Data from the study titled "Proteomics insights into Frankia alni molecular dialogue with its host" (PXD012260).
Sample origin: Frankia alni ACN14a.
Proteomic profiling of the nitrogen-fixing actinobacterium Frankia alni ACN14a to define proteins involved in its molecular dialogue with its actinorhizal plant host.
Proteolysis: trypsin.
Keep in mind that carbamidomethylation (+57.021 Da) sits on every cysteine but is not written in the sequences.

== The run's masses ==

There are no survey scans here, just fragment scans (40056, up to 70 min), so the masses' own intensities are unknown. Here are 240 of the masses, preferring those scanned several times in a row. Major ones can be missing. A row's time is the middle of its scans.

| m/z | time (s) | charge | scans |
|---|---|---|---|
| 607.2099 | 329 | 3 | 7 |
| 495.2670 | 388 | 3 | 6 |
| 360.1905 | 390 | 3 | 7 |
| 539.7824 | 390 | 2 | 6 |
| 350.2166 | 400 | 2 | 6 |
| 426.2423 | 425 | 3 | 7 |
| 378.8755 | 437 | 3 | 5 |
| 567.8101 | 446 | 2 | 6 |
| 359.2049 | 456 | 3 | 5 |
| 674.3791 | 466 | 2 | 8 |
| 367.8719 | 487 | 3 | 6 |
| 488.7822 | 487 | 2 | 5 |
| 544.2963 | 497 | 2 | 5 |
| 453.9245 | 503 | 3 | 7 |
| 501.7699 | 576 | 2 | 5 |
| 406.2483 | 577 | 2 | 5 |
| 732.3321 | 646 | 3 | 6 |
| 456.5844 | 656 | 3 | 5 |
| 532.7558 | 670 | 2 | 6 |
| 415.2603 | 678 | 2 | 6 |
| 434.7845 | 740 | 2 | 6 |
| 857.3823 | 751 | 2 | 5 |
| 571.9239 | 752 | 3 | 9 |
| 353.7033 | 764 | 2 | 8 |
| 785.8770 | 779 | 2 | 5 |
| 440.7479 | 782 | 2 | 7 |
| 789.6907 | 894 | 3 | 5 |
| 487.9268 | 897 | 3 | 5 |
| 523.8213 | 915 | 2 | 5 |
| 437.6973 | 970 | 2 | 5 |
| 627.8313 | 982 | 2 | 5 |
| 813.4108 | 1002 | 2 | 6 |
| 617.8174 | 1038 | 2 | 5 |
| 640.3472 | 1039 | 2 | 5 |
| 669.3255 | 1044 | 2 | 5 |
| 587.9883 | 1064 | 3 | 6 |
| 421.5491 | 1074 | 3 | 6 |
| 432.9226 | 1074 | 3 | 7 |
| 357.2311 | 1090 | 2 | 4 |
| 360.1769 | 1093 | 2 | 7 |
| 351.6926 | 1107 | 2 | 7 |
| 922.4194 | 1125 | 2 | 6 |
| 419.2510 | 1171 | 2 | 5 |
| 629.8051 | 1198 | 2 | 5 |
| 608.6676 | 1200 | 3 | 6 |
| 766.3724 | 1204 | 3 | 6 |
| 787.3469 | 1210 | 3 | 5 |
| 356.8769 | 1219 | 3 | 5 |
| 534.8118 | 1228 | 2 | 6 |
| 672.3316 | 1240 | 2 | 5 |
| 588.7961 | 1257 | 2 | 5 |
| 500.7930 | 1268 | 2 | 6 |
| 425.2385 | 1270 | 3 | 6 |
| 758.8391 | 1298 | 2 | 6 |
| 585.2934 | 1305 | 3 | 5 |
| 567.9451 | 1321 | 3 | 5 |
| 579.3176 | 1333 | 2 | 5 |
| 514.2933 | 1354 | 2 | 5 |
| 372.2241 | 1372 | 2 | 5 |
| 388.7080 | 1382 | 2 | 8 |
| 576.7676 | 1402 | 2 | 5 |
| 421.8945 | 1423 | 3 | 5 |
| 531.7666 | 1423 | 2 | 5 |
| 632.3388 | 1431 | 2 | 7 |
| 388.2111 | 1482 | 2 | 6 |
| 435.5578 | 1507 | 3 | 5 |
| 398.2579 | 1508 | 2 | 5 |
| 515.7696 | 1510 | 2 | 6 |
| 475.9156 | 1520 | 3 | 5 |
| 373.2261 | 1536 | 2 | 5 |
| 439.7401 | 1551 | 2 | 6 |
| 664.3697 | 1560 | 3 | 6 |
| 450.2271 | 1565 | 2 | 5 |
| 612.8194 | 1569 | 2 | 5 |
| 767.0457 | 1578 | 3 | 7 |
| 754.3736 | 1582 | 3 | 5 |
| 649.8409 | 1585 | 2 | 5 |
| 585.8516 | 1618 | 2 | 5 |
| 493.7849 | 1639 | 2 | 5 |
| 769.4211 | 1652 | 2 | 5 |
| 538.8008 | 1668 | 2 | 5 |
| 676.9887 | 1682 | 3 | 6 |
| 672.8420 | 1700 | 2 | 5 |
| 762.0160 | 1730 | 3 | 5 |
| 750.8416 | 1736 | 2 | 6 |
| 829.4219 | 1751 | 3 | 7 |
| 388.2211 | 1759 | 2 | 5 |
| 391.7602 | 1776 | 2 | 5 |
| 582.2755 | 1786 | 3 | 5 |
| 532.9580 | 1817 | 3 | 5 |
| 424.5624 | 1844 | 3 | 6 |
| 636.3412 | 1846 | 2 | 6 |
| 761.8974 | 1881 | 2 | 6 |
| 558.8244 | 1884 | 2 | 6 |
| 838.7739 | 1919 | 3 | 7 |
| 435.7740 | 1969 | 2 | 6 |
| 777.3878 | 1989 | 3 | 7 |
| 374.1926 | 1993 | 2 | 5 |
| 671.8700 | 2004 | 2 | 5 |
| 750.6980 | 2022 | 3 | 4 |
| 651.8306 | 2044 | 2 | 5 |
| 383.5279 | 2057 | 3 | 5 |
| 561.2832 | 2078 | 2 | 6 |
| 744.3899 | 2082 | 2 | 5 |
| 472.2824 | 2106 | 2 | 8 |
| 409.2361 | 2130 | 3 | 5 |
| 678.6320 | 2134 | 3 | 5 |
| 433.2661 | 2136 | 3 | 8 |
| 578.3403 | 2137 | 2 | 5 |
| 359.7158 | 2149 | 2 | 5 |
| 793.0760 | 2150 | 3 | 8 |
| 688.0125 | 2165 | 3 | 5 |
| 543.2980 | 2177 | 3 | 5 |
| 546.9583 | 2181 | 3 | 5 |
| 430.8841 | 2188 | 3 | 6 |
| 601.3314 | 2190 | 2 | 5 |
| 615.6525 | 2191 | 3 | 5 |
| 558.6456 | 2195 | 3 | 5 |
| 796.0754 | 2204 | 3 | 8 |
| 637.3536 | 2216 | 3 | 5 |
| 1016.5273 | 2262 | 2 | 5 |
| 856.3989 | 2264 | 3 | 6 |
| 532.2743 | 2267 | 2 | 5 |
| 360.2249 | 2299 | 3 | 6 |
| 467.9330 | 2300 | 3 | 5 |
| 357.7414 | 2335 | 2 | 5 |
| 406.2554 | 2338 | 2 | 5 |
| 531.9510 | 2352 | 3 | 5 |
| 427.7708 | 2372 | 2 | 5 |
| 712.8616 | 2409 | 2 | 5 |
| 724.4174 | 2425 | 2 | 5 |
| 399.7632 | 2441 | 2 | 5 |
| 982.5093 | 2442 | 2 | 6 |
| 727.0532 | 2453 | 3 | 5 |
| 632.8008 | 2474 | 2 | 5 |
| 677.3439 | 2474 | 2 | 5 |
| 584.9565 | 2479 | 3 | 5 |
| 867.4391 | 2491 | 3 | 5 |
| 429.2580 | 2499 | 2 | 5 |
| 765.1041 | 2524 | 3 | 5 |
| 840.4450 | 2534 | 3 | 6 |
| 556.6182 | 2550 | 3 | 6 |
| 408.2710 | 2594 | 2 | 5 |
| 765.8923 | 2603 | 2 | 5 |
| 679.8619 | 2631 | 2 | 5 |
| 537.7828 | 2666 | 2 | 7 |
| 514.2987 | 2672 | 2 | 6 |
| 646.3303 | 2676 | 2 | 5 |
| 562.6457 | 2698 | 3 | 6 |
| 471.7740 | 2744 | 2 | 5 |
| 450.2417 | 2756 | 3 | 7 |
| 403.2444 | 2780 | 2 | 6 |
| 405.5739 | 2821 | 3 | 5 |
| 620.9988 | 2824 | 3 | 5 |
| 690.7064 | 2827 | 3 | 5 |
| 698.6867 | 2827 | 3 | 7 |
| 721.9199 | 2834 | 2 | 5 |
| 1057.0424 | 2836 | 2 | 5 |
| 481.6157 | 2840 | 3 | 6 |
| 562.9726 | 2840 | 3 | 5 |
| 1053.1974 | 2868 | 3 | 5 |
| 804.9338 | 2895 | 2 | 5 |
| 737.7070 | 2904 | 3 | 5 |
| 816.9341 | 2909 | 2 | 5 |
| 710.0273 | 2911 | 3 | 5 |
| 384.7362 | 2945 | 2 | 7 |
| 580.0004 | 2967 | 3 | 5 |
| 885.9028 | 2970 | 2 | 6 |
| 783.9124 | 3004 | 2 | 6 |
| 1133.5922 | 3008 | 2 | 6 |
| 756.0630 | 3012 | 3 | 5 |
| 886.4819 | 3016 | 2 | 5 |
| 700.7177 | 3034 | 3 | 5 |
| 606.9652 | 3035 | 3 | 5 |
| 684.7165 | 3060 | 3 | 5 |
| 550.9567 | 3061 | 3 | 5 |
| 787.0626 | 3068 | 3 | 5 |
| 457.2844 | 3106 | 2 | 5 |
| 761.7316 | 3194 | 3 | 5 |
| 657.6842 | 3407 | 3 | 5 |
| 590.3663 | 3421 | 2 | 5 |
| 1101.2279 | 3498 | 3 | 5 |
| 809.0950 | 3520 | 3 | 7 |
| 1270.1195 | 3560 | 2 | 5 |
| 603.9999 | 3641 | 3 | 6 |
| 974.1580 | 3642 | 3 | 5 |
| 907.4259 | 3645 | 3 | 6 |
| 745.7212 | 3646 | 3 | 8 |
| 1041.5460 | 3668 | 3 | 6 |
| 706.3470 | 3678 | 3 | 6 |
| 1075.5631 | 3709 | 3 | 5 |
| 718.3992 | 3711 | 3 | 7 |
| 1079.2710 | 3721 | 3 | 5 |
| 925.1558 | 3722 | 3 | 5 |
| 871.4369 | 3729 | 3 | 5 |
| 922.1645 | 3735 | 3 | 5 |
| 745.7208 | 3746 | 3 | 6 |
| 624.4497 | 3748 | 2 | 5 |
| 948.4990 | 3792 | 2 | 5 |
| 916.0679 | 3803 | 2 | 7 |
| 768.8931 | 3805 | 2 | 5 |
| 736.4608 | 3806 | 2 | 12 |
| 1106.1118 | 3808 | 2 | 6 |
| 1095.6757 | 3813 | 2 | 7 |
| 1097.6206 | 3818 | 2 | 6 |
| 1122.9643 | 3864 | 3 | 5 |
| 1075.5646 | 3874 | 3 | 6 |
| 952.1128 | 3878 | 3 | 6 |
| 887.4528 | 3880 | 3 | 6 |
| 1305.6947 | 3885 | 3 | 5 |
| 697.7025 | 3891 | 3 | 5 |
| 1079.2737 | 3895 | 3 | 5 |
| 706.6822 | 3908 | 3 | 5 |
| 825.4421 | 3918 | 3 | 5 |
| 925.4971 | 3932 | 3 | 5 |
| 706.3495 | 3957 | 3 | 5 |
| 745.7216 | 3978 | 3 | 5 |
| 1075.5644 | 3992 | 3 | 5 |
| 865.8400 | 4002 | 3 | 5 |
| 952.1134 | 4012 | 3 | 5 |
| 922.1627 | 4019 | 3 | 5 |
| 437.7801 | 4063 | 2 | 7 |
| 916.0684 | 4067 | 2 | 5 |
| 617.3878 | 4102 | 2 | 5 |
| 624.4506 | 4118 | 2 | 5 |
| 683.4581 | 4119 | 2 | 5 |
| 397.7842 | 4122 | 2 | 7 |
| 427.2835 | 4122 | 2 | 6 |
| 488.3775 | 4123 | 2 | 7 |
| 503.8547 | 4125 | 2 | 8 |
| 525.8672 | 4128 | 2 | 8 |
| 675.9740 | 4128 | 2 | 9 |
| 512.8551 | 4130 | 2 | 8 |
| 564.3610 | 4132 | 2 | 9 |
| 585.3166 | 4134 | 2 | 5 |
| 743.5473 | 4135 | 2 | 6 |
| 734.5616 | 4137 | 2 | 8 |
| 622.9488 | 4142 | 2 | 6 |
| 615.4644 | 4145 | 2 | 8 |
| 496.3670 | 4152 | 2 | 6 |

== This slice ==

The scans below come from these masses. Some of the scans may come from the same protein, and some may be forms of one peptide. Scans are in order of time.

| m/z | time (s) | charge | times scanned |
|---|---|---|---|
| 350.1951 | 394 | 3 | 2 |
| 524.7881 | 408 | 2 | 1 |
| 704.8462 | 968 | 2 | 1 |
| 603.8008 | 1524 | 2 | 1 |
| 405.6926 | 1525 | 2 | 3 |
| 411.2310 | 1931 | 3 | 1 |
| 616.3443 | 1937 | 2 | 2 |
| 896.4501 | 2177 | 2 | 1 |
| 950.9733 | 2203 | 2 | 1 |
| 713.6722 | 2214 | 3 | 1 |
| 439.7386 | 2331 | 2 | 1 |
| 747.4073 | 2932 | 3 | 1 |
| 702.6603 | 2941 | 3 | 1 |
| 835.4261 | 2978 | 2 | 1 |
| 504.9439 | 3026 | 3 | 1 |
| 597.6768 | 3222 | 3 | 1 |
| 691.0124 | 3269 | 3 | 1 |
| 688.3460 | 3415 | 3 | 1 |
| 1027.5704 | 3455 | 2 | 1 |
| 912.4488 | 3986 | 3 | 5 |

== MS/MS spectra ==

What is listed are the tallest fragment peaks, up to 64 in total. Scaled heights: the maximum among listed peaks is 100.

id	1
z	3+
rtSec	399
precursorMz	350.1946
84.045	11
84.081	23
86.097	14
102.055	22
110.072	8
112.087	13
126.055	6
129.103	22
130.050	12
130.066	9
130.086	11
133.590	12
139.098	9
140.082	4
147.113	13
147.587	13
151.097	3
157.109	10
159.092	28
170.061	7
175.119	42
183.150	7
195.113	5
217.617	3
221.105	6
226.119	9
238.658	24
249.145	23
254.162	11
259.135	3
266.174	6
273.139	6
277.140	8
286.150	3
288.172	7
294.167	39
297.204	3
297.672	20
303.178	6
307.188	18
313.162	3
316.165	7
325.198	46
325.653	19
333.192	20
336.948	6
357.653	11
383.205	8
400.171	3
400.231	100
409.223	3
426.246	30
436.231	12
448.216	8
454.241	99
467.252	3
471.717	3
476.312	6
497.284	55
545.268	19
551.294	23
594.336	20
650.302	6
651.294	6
ID: RPAEPPPQR picked at isotope +1 (confidence 0.90); alternatively RHPLPASDR (confidence 0.05)
More than one peptide fits the precursor and some of the fragments.
Protein: Two-component system response regulator (FRAAL6583, Q0RBI0)
Assigned peaks under the best match: 400.231: y3, 454.241: b4, 497.284: y4, 325.198: b3, 175.119: y1, 426.246: a4, 551.294: b5, 249.145: y4^2, 102.055: imm E, 594.336: y5, 297.672: y5^2, 307.188: b3-H2O, 112.087: imm R-NH3, 436.231: b4-H2O, 254.162: b2, 84.045: imm E-H2O, 157.109: y1-H2O, 226.119: int. PQ, 383.205: y3-NH3, 316.165: b6-NH3^2, 303.178: y2, 195.113: int. PP, 297.204: a3, 286.150: y2-NH3

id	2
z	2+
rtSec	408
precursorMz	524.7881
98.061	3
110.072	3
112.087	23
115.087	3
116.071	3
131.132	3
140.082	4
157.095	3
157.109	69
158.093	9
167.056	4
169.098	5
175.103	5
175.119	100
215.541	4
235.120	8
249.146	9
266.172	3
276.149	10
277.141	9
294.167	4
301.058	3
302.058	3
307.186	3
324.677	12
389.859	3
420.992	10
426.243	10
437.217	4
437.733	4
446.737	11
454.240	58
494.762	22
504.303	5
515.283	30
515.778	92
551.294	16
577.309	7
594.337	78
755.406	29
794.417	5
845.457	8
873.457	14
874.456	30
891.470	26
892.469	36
ID: RPAEPPPQR picked at isotope +1 (confidence 0.80)
Protein: Two-component system response regulator (FRAAL6583, Q0RBI0), if the peptide is right
Assigned peaks: 175.119: y1, 515.778: p-NH3^2, 594.337: y5, 157.109: y1-H2O, 454.240: b4, 515.283: p-H2O^2, 891.470: y8, 112.087: imm R-NH3, 551.294: b5, 873.457: b8, 324.677: b6^2, 276.149: b5^2, 426.243: a4, 158.093: y1-NH3, 249.146: y4^2, 577.309: y5-NH3, 794.417: y7, 169.098: int. PA, 437.217: b4-NH3, 307.186: b3-H2O
Likely also present: RHPLPASDR [z=2] - 294.167: b2, 504.303: b4, 755.406: y7, 874.456: b8, 892.469: y8

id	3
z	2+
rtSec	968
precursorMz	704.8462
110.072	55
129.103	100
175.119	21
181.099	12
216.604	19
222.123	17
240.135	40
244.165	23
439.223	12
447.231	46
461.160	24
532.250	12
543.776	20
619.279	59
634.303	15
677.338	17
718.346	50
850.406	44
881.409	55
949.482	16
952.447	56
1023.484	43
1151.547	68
ID: EKGAAAYVGDGTNR (confidence 0.99)
Protein: Oxidoreductase (FRAAL0422, Q0RTK1)
Assigned peaks: 1151.547: y12, 619.279: y6, 952.447: y9, 881.409: y8, 718.346: y7, 447.231: y4, 1023.484: y10, 240.135: b2-H2O, 175.119: y1

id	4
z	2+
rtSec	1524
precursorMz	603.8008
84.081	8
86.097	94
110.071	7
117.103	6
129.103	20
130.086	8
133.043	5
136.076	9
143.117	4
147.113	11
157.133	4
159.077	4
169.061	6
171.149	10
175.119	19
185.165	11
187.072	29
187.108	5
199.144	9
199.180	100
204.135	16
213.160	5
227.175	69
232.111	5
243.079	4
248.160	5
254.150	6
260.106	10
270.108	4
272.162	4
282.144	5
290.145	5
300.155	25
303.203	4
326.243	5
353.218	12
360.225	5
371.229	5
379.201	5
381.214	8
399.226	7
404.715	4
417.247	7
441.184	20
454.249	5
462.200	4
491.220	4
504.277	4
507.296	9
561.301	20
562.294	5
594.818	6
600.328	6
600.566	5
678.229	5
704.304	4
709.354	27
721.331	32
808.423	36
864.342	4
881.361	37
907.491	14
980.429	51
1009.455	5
ID: IIVCCGSGGVGK (confidence 0.99)
Protein: Anion-transporting ATPase (FRAAL6549, Q0RBL2)
Assigned peaks: 199.180: a2, 86.097: imm L/I, 227.175: b2, 980.429: y10, 881.361: y9, 721.331: y8, 129.103: y1-H2O, 561.301: y7, 441.184: y9^2, 204.135: y2, 185.165: int. IV-CO, 147.113: y1, 260.106: int. VC, 130.086: y1-NH3, 84.081: imm K-NH3, 417.247: y5, 360.225: y4, 326.243: b3, 232.111: int. VC-CO, 133.043: imm C(cam), 213.160: int. IV, 187.108: y2-NH3, 504.277: y6, 864.342: y9-NH3, 704.304: y8-NH3, 303.203: y3
Likely also present: EGLVVSDKMTK [z=2] - 187.072: b2, 248.160: y2, 300.155: b3, 379.201: y3, 399.226: b4, 507.296: y4, 709.354: y6, 808.423: y7, 907.491: y8

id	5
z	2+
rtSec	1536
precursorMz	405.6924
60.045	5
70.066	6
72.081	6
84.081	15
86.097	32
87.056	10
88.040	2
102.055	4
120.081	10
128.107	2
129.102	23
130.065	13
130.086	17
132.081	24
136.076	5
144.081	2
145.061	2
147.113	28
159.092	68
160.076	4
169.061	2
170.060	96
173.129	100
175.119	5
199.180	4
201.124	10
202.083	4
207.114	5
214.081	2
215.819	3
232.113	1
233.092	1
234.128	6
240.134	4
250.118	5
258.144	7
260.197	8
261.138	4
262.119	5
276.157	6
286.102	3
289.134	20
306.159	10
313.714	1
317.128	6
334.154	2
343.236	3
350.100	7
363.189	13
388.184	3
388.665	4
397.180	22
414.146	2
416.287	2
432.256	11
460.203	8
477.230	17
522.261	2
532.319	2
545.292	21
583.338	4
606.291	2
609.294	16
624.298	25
ID: M[Oxidation]GSSREK (confidence 0.30)
Protein: LuxR-family transcriptional regulator (FRAAL4898, Q0RG50), if the peptide is right
Assigned peaks: 147.113: y1, 129.102: y1-H2O, 397.180: p-NH3^2, 130.086: y1-NH3, 84.081: imm K-NH3, 432.256: y3, 258.144: y2-H2O, 276.157: y2, 60.045: imm S, 102.055: imm E

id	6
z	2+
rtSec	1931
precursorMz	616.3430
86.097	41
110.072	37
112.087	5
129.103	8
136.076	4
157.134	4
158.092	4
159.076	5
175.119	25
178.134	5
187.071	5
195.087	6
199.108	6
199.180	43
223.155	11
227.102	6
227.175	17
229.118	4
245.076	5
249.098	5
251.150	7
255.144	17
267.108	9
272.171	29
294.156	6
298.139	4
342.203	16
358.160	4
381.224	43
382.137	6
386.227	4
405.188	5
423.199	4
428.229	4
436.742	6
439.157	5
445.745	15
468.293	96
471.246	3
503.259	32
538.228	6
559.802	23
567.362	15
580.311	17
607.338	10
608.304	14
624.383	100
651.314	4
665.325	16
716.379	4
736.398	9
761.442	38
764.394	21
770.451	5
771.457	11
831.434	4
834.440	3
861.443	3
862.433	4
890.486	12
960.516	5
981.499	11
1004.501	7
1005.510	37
ID: LLDEHGVPVPR (confidence 0.99)
Protein: Aminoglycoside phosphotransferase domain-containing protein (FRAAL0871, Q0RSC5)
Assigned peaks: 624.383: y6, 468.293: y4, 381.224: y7^2, 199.180: a2, 86.097: imm L/I, 761.442: y7, 1005.510: y9, 110.072: imm H, 503.259: y9^2, 272.171: y2, 175.119: y1, 559.802: y10^2, 764.394: b7, 580.311: a5, 255.144: y2-NH3, 227.175: b2, 342.203: b3, 665.325: b6, 445.745: y8^2, 567.362: y5, 608.304: b5, 890.486: y8, 607.338: p-H2O^2, 267.108: int. EH, 736.398: a7, 382.137: int. DEH, 294.156: int. HGV, 436.742: y8-H2O^2, 195.087: int. HG, 439.157: int. DEHG, 960.516: b9, 245.076: int. DE, 112.087: imm R-NH3, 249.098: int. EH-H2O, 358.160: int. LDE, 423.199: int. EHGV, 158.092: y1-NH3, 229.118: int. LD, 861.443: b8, 471.246: b4

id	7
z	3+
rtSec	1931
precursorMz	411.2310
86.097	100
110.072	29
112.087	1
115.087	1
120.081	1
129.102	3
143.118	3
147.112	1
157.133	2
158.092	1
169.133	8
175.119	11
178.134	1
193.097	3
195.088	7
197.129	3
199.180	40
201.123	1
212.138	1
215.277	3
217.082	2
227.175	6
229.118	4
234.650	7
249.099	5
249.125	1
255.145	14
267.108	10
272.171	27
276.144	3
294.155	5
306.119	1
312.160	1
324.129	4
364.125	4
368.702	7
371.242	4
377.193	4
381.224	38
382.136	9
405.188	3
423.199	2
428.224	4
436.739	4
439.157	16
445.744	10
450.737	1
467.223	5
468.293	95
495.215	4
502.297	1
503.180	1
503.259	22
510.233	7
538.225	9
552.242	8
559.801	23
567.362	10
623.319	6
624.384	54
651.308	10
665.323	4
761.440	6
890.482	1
Same neutral mass as scan 6, in a different charge state and at about the same time. Shared peaks include that scan's y5, y6, y7, y7^2, y8, y8^2, y9^2 and y10^2.
ID: LLDEHGVPVPR (confidence 0.99)
Protein: Aminoglycoside phosphotransferase domain-containing protein (FRAAL0871, Q0RSC5)
Assigned peaks: 86.097: imm L/I, 468.293: y4, 624.384: y6, 199.180: a2, 381.224: y7^2, 110.072: imm H, 272.171: y2, 559.801: y10^2, 503.259: y9^2, 439.157: int. DEHG, 255.145: y2-NH3, 175.119: y1, 445.744: y8^2, 267.108: int. EH, 567.362: y5, 382.136: int. DEH, 169.133: int. VP-CO, 234.650: y4^2, 195.088: int. HG, 761.440: y7, 227.175: b2, 249.099: int. EH-H2O, 294.155: int. HGV, 364.125: int. DEH-H2O, 665.323: b6, 371.242: y3, 229.118: int. LD, 324.129: int. EHG, 436.739: y8-H2O^2, 197.129: int. VP, 423.199: int. EHGV, 306.119: int. EHG-H2O, 158.092: y1-NH3, 112.087: imm R-NH3, 890.482: y8, 201.123: int. LD-CO

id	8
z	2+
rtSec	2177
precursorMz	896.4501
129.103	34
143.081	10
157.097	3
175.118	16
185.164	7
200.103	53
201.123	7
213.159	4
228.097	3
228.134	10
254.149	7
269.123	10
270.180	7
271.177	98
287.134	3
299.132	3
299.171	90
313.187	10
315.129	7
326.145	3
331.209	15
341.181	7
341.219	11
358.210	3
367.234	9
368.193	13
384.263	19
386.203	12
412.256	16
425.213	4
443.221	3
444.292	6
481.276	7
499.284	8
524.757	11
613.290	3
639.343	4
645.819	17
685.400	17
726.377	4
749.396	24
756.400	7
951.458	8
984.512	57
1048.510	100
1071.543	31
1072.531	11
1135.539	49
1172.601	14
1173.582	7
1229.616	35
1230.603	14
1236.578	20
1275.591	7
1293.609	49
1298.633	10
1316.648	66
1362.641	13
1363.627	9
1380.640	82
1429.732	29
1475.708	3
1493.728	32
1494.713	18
ID: AAGVISGTSPSDSAM[Oxidation]IGVR (confidence 0.99)
Protein: Aminoglycoside phosphotransferase domain-containing protein (FRAAL0871, Q0RSC5)
Assigned peaks: 1048.510: y10, 271.177: a4, 299.171: b4, 1380.640: y14, 1316.648: y14-CH4SO, 984.512: y10-CH4SO, 200.103: b3, 1135.539: y11, 1293.609: y13, 1229.616: y13-CH4SO, 129.103: int. GV-CO, 1493.728: y15, 1071.543: y11-CH4SO, 1429.732: y15-CH4SO, 749.396: y7, 1236.578: y12, 685.400: y7-CH4SO, 175.118: y1, 412.256: b5, 331.209: y3, 1362.641: y14-H2O, 341.219: int. AGVI, 524.757: y10^2, 228.134: int. AGV, 143.081: b2, 1363.627: y14-NH3, 951.458: y9, 499.284: b6, 481.276: b6-H2O, 1275.591: y13-H2O, 201.123: int. IS, 270.180: int. GVI, 185.164: int. VI-CO, 444.292: y4, 726.377: b9-H2O, 639.343: b8-H2O, 213.159: int. VI, 157.097: int. GV, 1475.708: y15-H2O

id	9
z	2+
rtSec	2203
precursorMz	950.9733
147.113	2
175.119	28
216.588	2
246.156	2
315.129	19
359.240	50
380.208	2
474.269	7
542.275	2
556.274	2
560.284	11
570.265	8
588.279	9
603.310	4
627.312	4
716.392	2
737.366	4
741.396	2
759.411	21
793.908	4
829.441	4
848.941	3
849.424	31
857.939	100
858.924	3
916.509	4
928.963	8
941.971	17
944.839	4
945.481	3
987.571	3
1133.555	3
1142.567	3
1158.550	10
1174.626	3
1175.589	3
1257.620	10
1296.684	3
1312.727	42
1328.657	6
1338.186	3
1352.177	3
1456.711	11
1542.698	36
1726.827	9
ID: ADQIGAAVTEADREDLAR (confidence 0.99)
Protein: Aminoglycoside phosphotransferase domain-containing protein (FRAAL0871, Q0RSC5)
Assigned peaks: 857.939: y16^2, 359.240: y3, 1542.698: b15, 849.424: y16-NH3^2, 175.119: y1, 759.411: y6, 315.129: b3, 941.971: p-H2O^2, 1456.711: y14-NH3, 1158.550: y10-NH3, 1257.620: y11-NH3, 588.279: y10^2, 1726.827: b17, 474.269: y4, 1328.657: y12-NH3, 627.312: b7, 603.310: y5, 737.366: y14^2, 793.908: y15^2, 945.481: y8, 848.941: y16-H2O^2, 741.396: y6-H2O, 556.274: b6, 246.156: y2

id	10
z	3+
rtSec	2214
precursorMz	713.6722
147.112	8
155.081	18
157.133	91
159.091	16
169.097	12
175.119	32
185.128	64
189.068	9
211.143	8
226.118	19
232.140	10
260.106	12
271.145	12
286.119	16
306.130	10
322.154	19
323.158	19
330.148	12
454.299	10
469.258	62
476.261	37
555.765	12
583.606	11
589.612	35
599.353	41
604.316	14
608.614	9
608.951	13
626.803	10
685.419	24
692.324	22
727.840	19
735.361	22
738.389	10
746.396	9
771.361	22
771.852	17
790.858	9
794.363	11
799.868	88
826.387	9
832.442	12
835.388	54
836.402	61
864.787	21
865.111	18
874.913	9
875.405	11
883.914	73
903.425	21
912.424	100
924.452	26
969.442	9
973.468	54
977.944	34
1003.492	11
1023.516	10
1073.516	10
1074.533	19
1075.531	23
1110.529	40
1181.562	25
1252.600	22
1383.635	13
ID: ALMGPAGSAMAAHHTMQPFGR (confidence 0.99)
Protein: Aminoglycoside phosphotransferase domain-containing protein (FRAAL0871, Q0RSC5)
Assigned peaks: 912.424: y18^2, 157.133: a2, 799.868: y15^2, 883.914: y17^2, 185.128: b2, 836.402: y7, 835.388: y16^2, 973.468: y8, 1110.529: y9, 476.261: y4, 977.944: y19^2, 175.119: y1, 1181.562: y10, 1252.600: y11, 771.361: y14^2, 692.324: y12^2, 735.361: y6, 903.425: y18-H2O^2, 727.840: y13^2, 226.118: int. QP, 155.081: int. GP, 286.119: int. MGP, 604.316: y5, 608.951: y18^3 isotope, 1383.635: y12, 260.106: int. MQ, 169.097: int. PA, 555.765: y9^2, 875.405: y17-NH3^2, 232.140: y2, 626.803: y11^2, 790.858: y15-H2O^2, 826.387: y16-H2O^2, 189.068: int. MG, 874.913: y17-H2O^2, 608.614: y18^3

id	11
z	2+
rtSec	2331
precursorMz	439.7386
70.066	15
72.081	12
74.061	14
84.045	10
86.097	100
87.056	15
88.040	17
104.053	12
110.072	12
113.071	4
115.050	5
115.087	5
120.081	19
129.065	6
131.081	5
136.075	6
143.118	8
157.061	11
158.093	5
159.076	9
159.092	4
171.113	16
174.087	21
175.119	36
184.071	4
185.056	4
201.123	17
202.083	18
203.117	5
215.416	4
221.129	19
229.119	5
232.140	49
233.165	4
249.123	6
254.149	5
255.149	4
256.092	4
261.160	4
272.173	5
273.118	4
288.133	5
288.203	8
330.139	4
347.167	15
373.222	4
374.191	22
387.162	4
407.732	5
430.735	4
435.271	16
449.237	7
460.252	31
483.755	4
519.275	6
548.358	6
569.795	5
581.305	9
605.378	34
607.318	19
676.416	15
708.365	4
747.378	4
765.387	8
ID: LGTFLDGR (confidence 0.99)
Protein: Anion-transporting ATPase (FRAAL6549, Q0RBL2)
Assigned peaks: 86.097: imm L/I, 232.140: y2, 175.119: y1, 460.252: y4, 374.191: y7-H2O^2, 607.318: y5, 221.129: int. TF-CO, 120.081: imm F, 201.123: int. LD-CO, 88.040: imm D, 171.113: b2, 347.167: y3, 74.061: imm T, 159.076: int. GT, 765.387: y7, 143.118: a2, 249.123: int. TF, 131.081: int. GT-CO, 254.149: b3-H2O, 158.093: y1-NH3, 229.119: int. LD, 708.365: y6, 233.165: int. FL-CO, 330.139: y3-NH3, 430.735: p-H2O^2, 261.160: int. FL, 747.378: y7-H2O

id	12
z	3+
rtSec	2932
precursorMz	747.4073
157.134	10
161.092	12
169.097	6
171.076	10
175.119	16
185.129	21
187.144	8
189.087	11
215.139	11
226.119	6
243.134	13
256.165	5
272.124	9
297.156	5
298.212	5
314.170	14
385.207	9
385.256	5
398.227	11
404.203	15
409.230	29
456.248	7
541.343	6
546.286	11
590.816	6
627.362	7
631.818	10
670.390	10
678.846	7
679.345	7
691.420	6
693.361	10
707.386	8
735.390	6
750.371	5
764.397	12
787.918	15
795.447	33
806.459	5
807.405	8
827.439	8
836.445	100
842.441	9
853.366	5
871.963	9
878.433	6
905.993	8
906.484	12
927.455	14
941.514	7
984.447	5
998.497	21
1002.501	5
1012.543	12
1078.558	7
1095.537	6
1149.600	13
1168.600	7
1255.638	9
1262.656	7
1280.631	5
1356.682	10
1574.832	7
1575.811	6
ID: LALEAAPPGSALHAVGDEGVPIR (confidence 0.99)
Protein: Oxidoreductase (FRAAL0422, Q0RTK1)
Assigned peaks: 836.445: y17^2, 185.129: b2, 175.119: y1, 787.918: y16^2, 314.170: int. ALE, 1149.600: y11, 1012.543: y10, 157.134: a2, 670.390: y6, 842.441: y8, 871.963: y18^2, 272.124: int. EAA, 385.207: int. ALEA, 827.439: y17-H2O^2, 941.514: y9, 1574.832: y16, 541.343: y5, 298.212: b3, 385.256: y3
Likely also present: TSTSDDYLTSGIAYAFHPHR [z=3] - 189.087: b2, 409.230: y3, 546.286: y4, 693.361: y5, 764.397: y6, 927.455: y7, 998.497: y8, 1168.600: y10, 1255.638: y11, 1356.682: y12

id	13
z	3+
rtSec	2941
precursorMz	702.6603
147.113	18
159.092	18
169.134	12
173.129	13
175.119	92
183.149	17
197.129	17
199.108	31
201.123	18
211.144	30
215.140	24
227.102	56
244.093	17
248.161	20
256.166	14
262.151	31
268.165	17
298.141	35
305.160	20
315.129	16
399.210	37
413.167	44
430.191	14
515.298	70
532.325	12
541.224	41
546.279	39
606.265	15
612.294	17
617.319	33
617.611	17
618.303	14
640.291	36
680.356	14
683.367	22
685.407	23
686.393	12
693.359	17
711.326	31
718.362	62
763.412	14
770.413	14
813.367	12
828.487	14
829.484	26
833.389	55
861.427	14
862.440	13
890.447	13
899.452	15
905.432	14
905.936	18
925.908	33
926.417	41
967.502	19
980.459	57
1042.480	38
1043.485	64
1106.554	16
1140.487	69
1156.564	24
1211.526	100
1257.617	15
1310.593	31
ID: AALPEADQVACFDTAFHSR (confidence 0.99)
Protein: Acetate kinase (ackA, Q0RDU3)
Assigned peaks: 1211.526: y10, 175.119: y1, 1140.487: y9, 718.362: y6, 980.459: y8, 833.389: y7, 413.167: int. PEAD, 541.224: int. PEADQ, 926.417: y16^2 isotope, 546.279: y4, 399.210: y3, 640.291: int. PEADQV, 298.141: int. PEA, 617.319: y5, 925.908: y16^2, 262.151: y2, 1310.593: y11, 617.611: y16^3, 315.129: int. ADQ, 606.265: y10^2, 256.166: b3

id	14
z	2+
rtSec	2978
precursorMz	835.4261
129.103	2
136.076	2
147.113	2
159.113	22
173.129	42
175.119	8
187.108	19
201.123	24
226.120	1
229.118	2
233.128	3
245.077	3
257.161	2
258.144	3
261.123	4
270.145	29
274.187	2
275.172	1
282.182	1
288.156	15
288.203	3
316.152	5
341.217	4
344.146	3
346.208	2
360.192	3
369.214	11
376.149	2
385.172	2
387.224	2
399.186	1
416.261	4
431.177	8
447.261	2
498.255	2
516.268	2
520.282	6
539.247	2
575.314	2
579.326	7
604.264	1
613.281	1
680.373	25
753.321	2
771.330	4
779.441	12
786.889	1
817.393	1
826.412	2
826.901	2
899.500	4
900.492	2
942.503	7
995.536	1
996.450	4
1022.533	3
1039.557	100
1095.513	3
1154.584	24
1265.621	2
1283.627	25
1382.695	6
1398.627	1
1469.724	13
ID: SISVEDPYVTYQIR (confidence 0.99)
Protein: Aminoglycoside phosphotransferase domain-containing protein (FRAAL0871, Q0RSC5)
Assigned peaks: 1039.557: y8, 173.129: a2, 270.145: b3-H2O, 680.373: y5, 1283.627: y10, 201.123: b2, 1154.584: y9, 159.113: int. SV-CO, 187.108: int. SV, 288.156: b3, 1469.724: y12, 779.441: y6, 369.214: b4-H2O, 175.119: y1, 431.177: int. SVED, 579.326: y4, 942.503: y7, 1382.695: y11, 520.282: y8^2, 316.152: int. SVE, 261.123: int. PY, 416.261: y3, 344.146: int. VED, 245.077: int. ED, 360.192: int. PYV, 233.128: int. PY-CO, 1022.533: y8-NH3, 288.203: y2, 1265.621: y10-H2O, 229.118: int. VE, 376.149: int. DPY, 136.076: imm Y, 498.255: b5-H2O, 387.224: b4, 516.268: b5, 613.281: b6-H2O

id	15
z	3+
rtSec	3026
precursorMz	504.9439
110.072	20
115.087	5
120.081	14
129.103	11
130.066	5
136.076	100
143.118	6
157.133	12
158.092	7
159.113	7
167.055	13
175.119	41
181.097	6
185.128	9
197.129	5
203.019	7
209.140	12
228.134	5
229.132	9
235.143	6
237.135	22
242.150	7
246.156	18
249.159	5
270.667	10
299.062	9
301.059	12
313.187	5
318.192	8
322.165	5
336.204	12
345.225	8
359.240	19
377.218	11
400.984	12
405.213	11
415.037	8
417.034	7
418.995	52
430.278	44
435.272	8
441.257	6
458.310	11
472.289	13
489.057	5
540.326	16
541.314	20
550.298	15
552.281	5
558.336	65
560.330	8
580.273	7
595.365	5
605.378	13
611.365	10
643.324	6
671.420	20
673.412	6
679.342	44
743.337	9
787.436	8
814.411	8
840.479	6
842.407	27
ID: HVVVDEYLQALAR (confidence 0.99)
Protein: Aminoglycoside phosphotransferase domain-containing protein (FRAAL0871, Q0RSC5)
Assigned peaks: 136.076: imm Y, 558.336: y5, 679.342: b6, 430.278: y4, 175.119: y1, 842.407: b7, 237.135: b2, 110.072: imm H, 541.314: y5-NH3, 671.420: y6, 359.240: y3, 246.156: y2, 550.298: b5, 157.133: int. AL-CO, 336.204: b3, 209.140: a2, 405.213: int. YLQ, 185.128: int. AL, 229.132: y2-NH3, 435.272: b4, 814.411: a7, 318.192: b3-H2O, 158.092: y1-NH3, 242.150: int. LQ, 313.187: int. LQA

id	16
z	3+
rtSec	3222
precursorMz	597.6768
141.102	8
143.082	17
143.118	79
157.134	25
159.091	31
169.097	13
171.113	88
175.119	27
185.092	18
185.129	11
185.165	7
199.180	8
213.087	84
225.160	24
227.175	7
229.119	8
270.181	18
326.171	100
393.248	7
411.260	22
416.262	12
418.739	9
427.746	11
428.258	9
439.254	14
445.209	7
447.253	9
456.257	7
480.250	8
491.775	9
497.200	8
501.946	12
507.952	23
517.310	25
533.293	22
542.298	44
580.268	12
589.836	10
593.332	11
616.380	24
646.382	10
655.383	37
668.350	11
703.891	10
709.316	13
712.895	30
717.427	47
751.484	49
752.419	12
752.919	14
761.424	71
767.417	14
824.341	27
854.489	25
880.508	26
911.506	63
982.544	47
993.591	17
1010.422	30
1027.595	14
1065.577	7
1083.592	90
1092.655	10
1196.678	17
ID: GLVPDLITAGHTVTGLAR (confidence 0.99)
Protein: Oxidoreductase (FRAAL0422, Q0RTK1)
Assigned peaks: 326.171: int. PDL, 1083.592: y11, 171.113: b2, 213.087: int. PD, 143.118: a2, 761.424: y15^2, 911.506: y9, 982.544: y10, 717.427: y7, 542.298: y11^2, 655.383: y13^2, 712.895: y14^2, 175.119: y1, 880.508: b9, 517.310: y5, 157.134: int. LA-CO, 854.489: y8, 616.380: y6, 507.952: y15^3, 533.293: y11-H2O^2, 270.181: b3, 185.092: int. PD-CO, 1196.678: y12, 752.919: y15-H2O^2 isotope, 439.254: int. PDLI, 416.262: y4, 752.419: y15-H2O^2, 185.129: int. LA, 427.746: y8^2, 589.836: y12-H2O^2, 703.891: y14-H2O^2, 646.382: y13-H2O^2, 491.775: y10^2, 418.739: y8-H2O^2, 447.253: y9-H2O^2, 229.119: int. DL, 199.180: int. LI-CO, 456.257: y9^2, 227.175: int. LI, 1065.577: y11-H2O
Likely also present: APFEPLLPGVR [z=2] - 169.097: b2, 428.258: y4, 445.209: b4, 751.484: y7, 1027.595: y9

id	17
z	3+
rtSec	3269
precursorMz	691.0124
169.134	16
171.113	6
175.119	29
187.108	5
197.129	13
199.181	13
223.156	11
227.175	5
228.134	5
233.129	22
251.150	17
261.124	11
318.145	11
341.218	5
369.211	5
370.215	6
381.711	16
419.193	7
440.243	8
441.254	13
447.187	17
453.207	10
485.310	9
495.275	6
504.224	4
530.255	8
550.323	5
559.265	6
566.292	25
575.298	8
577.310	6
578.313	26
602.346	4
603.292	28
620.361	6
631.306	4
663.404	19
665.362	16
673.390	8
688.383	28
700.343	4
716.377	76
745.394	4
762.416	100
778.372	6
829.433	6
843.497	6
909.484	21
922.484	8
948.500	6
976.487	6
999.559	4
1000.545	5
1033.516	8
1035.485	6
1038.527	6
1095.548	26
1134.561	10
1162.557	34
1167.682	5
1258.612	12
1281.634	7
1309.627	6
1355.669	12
ID: MRDTVIPYGEFPVLYDR (confidence 0.99)
Protein: Aminoglycoside phosphotransferase domain-containing protein (FRAAL0871, Q0RSC5)
Assigned peaks: 762.416: y6, 716.377: b6, 1162.557: b10, 175.119: y1, 688.383: a6, 603.292: b5, 1095.548: y9, 566.292: y4, 233.129: int. PY-CO, 909.484: y7, 447.187: int. PYGE, 381.711: y6^2, 169.134: int. PV-CO, 665.362: y5, 197.129: int. PV, 1355.669: y11, 1258.612: y10, 261.124: int. PY, 318.145: int. PYG, 453.207: y3, 1134.561: a10, 1033.516: b9, 575.298: a5, 1281.634: a11, 976.487: b8, 1038.527: y8, 1309.627: b11, 948.500: a8, 504.224: b4, 745.394: y6-NH3

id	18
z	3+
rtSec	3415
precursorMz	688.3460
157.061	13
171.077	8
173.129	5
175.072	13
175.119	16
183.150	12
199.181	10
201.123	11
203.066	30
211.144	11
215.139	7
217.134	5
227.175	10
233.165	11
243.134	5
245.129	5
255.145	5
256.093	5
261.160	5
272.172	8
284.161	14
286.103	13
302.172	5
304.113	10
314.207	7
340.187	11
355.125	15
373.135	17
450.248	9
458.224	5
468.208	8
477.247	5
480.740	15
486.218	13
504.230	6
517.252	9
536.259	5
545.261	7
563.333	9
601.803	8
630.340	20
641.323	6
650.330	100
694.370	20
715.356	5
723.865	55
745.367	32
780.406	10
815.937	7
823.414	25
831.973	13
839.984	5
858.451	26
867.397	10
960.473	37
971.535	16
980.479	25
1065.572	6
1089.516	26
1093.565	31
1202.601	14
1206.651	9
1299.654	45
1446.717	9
ID: SDTSLIFPLEHEMLFQR (confidence 0.99)
Protein: Aminoglycoside phosphotransferase domain-containing protein (FRAAL0871, Q0RSC5)
Assigned peaks: 650.330: y10^2, 723.865: y11^2, 1299.654: y10, 960.473: y7, 203.066: b2, 1089.516: y8, 823.414: y6, 694.370: y5, 373.135: b4-H2O, 175.119: y1, 480.740: y7^2, 284.161: int. TSL-H2O, 1202.601: y9, 175.072: a2, 286.103: b3-H2O, 486.218: b5-H2O, 183.150: int. PL-CO, 201.123: int. SL, 211.144: int. PL, 340.187: int. PLE, 233.165: int. IF-CO, 199.181: int. LI-CO, 227.175: int. LI, 304.113: b3, 780.406: y12^2, 1446.717: y11, 450.248: y3, 563.333: y4, 601.803: y9^2, 215.139: int. LE-CO, 314.207: int. SLI, 545.261: y8^2, 641.323: y10-H2O^2, 504.230: b5, 715.356: y11-NH3^2, 173.129: int. SL-CO, 536.259: y8-H2O^2, 302.172: int. TSL, 477.247: int. PLEH, 217.134: int. FP-CO, 243.134: int. LE, 245.129: int. FP, 261.160: int. IF

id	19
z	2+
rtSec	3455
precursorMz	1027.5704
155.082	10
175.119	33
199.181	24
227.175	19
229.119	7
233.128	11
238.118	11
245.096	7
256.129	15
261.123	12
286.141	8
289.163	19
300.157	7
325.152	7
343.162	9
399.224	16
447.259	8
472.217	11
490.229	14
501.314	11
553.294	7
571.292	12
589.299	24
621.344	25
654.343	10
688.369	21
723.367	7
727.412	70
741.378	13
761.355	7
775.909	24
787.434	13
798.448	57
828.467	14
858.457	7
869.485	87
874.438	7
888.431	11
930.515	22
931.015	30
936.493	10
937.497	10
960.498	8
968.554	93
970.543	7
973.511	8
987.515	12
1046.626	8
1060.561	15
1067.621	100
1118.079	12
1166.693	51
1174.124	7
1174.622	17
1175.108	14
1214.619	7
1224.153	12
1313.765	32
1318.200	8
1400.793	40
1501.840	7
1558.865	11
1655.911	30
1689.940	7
ID: LLGDPGTSFVVVAAPEAAALR (confidence 0.99)
Protein: Anion-transporting ATPase (FRAAL6549, Q0RBL2)
Assigned peaks: 1067.621: y11, 968.554: y10, 869.485: y9, 727.412: y7, 798.448: y8, 1166.693: y12, 1400.793: y14, 175.119: y1, 1313.765: y13, 1655.911: y17, 589.299: int. PGTSFV, 199.181: a2, 227.175: b2, 399.224: b4, 256.129: int. PGT, 828.467: y17^2, 490.229: int. PGTSF, 741.378: b8, 987.515: b10, 238.118: int. PGT-H2O, 501.314: y5, 1558.865: y16, 654.343: b7, 155.082: int. PG, 343.162: int. PGTS, 286.141: int. LGD, 553.294: b6, 1501.840: y15, 723.367: b8-H2O

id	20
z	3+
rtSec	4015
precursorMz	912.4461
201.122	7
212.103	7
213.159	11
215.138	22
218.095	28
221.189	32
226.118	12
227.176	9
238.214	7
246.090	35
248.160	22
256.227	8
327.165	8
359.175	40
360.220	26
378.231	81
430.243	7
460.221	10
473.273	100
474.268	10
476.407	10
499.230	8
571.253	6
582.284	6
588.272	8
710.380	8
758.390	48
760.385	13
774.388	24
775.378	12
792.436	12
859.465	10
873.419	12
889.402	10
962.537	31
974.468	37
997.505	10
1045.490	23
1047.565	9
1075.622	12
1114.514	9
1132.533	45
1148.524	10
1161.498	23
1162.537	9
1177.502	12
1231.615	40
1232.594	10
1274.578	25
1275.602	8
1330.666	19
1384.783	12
ID: none found

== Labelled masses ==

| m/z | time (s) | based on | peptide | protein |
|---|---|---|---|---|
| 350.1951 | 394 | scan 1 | RPAEPPPQR picked at isotope +1 | Two-component system response regulator (Q0RBI0) |
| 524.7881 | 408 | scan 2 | RPAEPPPQR picked at isotope +1 (uncertain) | Two-component system response regulator (Q0RBI0), if the peptide is right |
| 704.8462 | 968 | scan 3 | EKGAAAYVGDGTNR | Oxidoreductase (Q0RTK1) |
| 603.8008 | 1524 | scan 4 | IIVCCGSGGVGK | Anion-transporting ATPase (Q0RBL2) |
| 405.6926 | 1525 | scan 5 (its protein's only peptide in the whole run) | M[Oxidation]GSSREK (only a guess) | LuxR-family transcriptional regulator (Q0RG50), if the peptide is right (rests on one peptide) |
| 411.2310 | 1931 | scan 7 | LLDEHGVPVPR | Aminoglycoside phosphotransferase domain-containing protein (Q0RSC5) |
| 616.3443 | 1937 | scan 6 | LLDEHGVPVPR | Aminoglycoside phosphotransferase domain-containing protein (Q0RSC5) |
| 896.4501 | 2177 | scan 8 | AAGVISGTSPSDSAM[Oxidation]IGVR | Aminoglycoside phosphotransferase domain-containing protein (Q0RSC5) |
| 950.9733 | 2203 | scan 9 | ADQIGAAVTEADREDLAR | Aminoglycoside phosphotransferase domain-containing protein (Q0RSC5) |
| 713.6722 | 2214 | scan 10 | ALMGPAGSAMAAHHTMQPFGR | Aminoglycoside phosphotransferase domain-containing protein (Q0RSC5) |
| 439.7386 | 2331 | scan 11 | LGTFLDGR | Anion-transporting ATPase (Q0RBL2) |
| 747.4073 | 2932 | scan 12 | LALEAAPPGSALHAVGDEGVPIR | Oxidoreductase (Q0RTK1) |
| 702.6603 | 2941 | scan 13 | AALPEADQVACFDTAFHSR | ackA |
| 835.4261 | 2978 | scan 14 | SISVEDPYVTYQIR | Aminoglycoside phosphotransferase domain-containing protein (Q0RSC5) |
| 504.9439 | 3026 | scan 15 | HVVVDEYLQALAR | Aminoglycoside phosphotransferase domain-containing protein (Q0RSC5) |
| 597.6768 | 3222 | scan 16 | GLVPDLITAGHTVTGLAR | Oxidoreductase (Q0RTK1) |
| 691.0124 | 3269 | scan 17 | MRDTVIPYGEFPVLYDR | Aminoglycoside phosphotransferase domain-containing protein (Q0RSC5) |
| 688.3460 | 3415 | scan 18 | SDTSLIFPLEHEMLFQR | Aminoglycoside phosphotransferase domain-containing protein (Q0RSC5) |
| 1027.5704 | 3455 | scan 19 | LLGDPGTSFVVVAAPEAAALR | Anion-transporting ATPase (Q0RBL2) |
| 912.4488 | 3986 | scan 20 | not assigned | - |

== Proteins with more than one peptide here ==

- Scans 3, 12 and 16: 3 peptides of Oxidoreductase (FRAAL0422, Q0RTK1). These scans cover residues 15-32, 193-206 and 221-243 of its 311 residues.
- Scans 4, 11 and 19: 3 peptides of Anion-transporting ATPase (FRAAL6549, Q0RBL2). These scans cover residues 114-125, 265-272 and 339-359 of its 478 residues.
- Scans 6, 7, 8, 9, 10, 14, 15, 17 and 18: 8 peptides of Aminoglycoside phosphotransferase domain-containing protein (FRAAL0871, Q0RSC5). These scans cover residues 33-60, 91-103, 114-132, 207-223, 317-330, 342-359 and 403-423 of its 426 residues.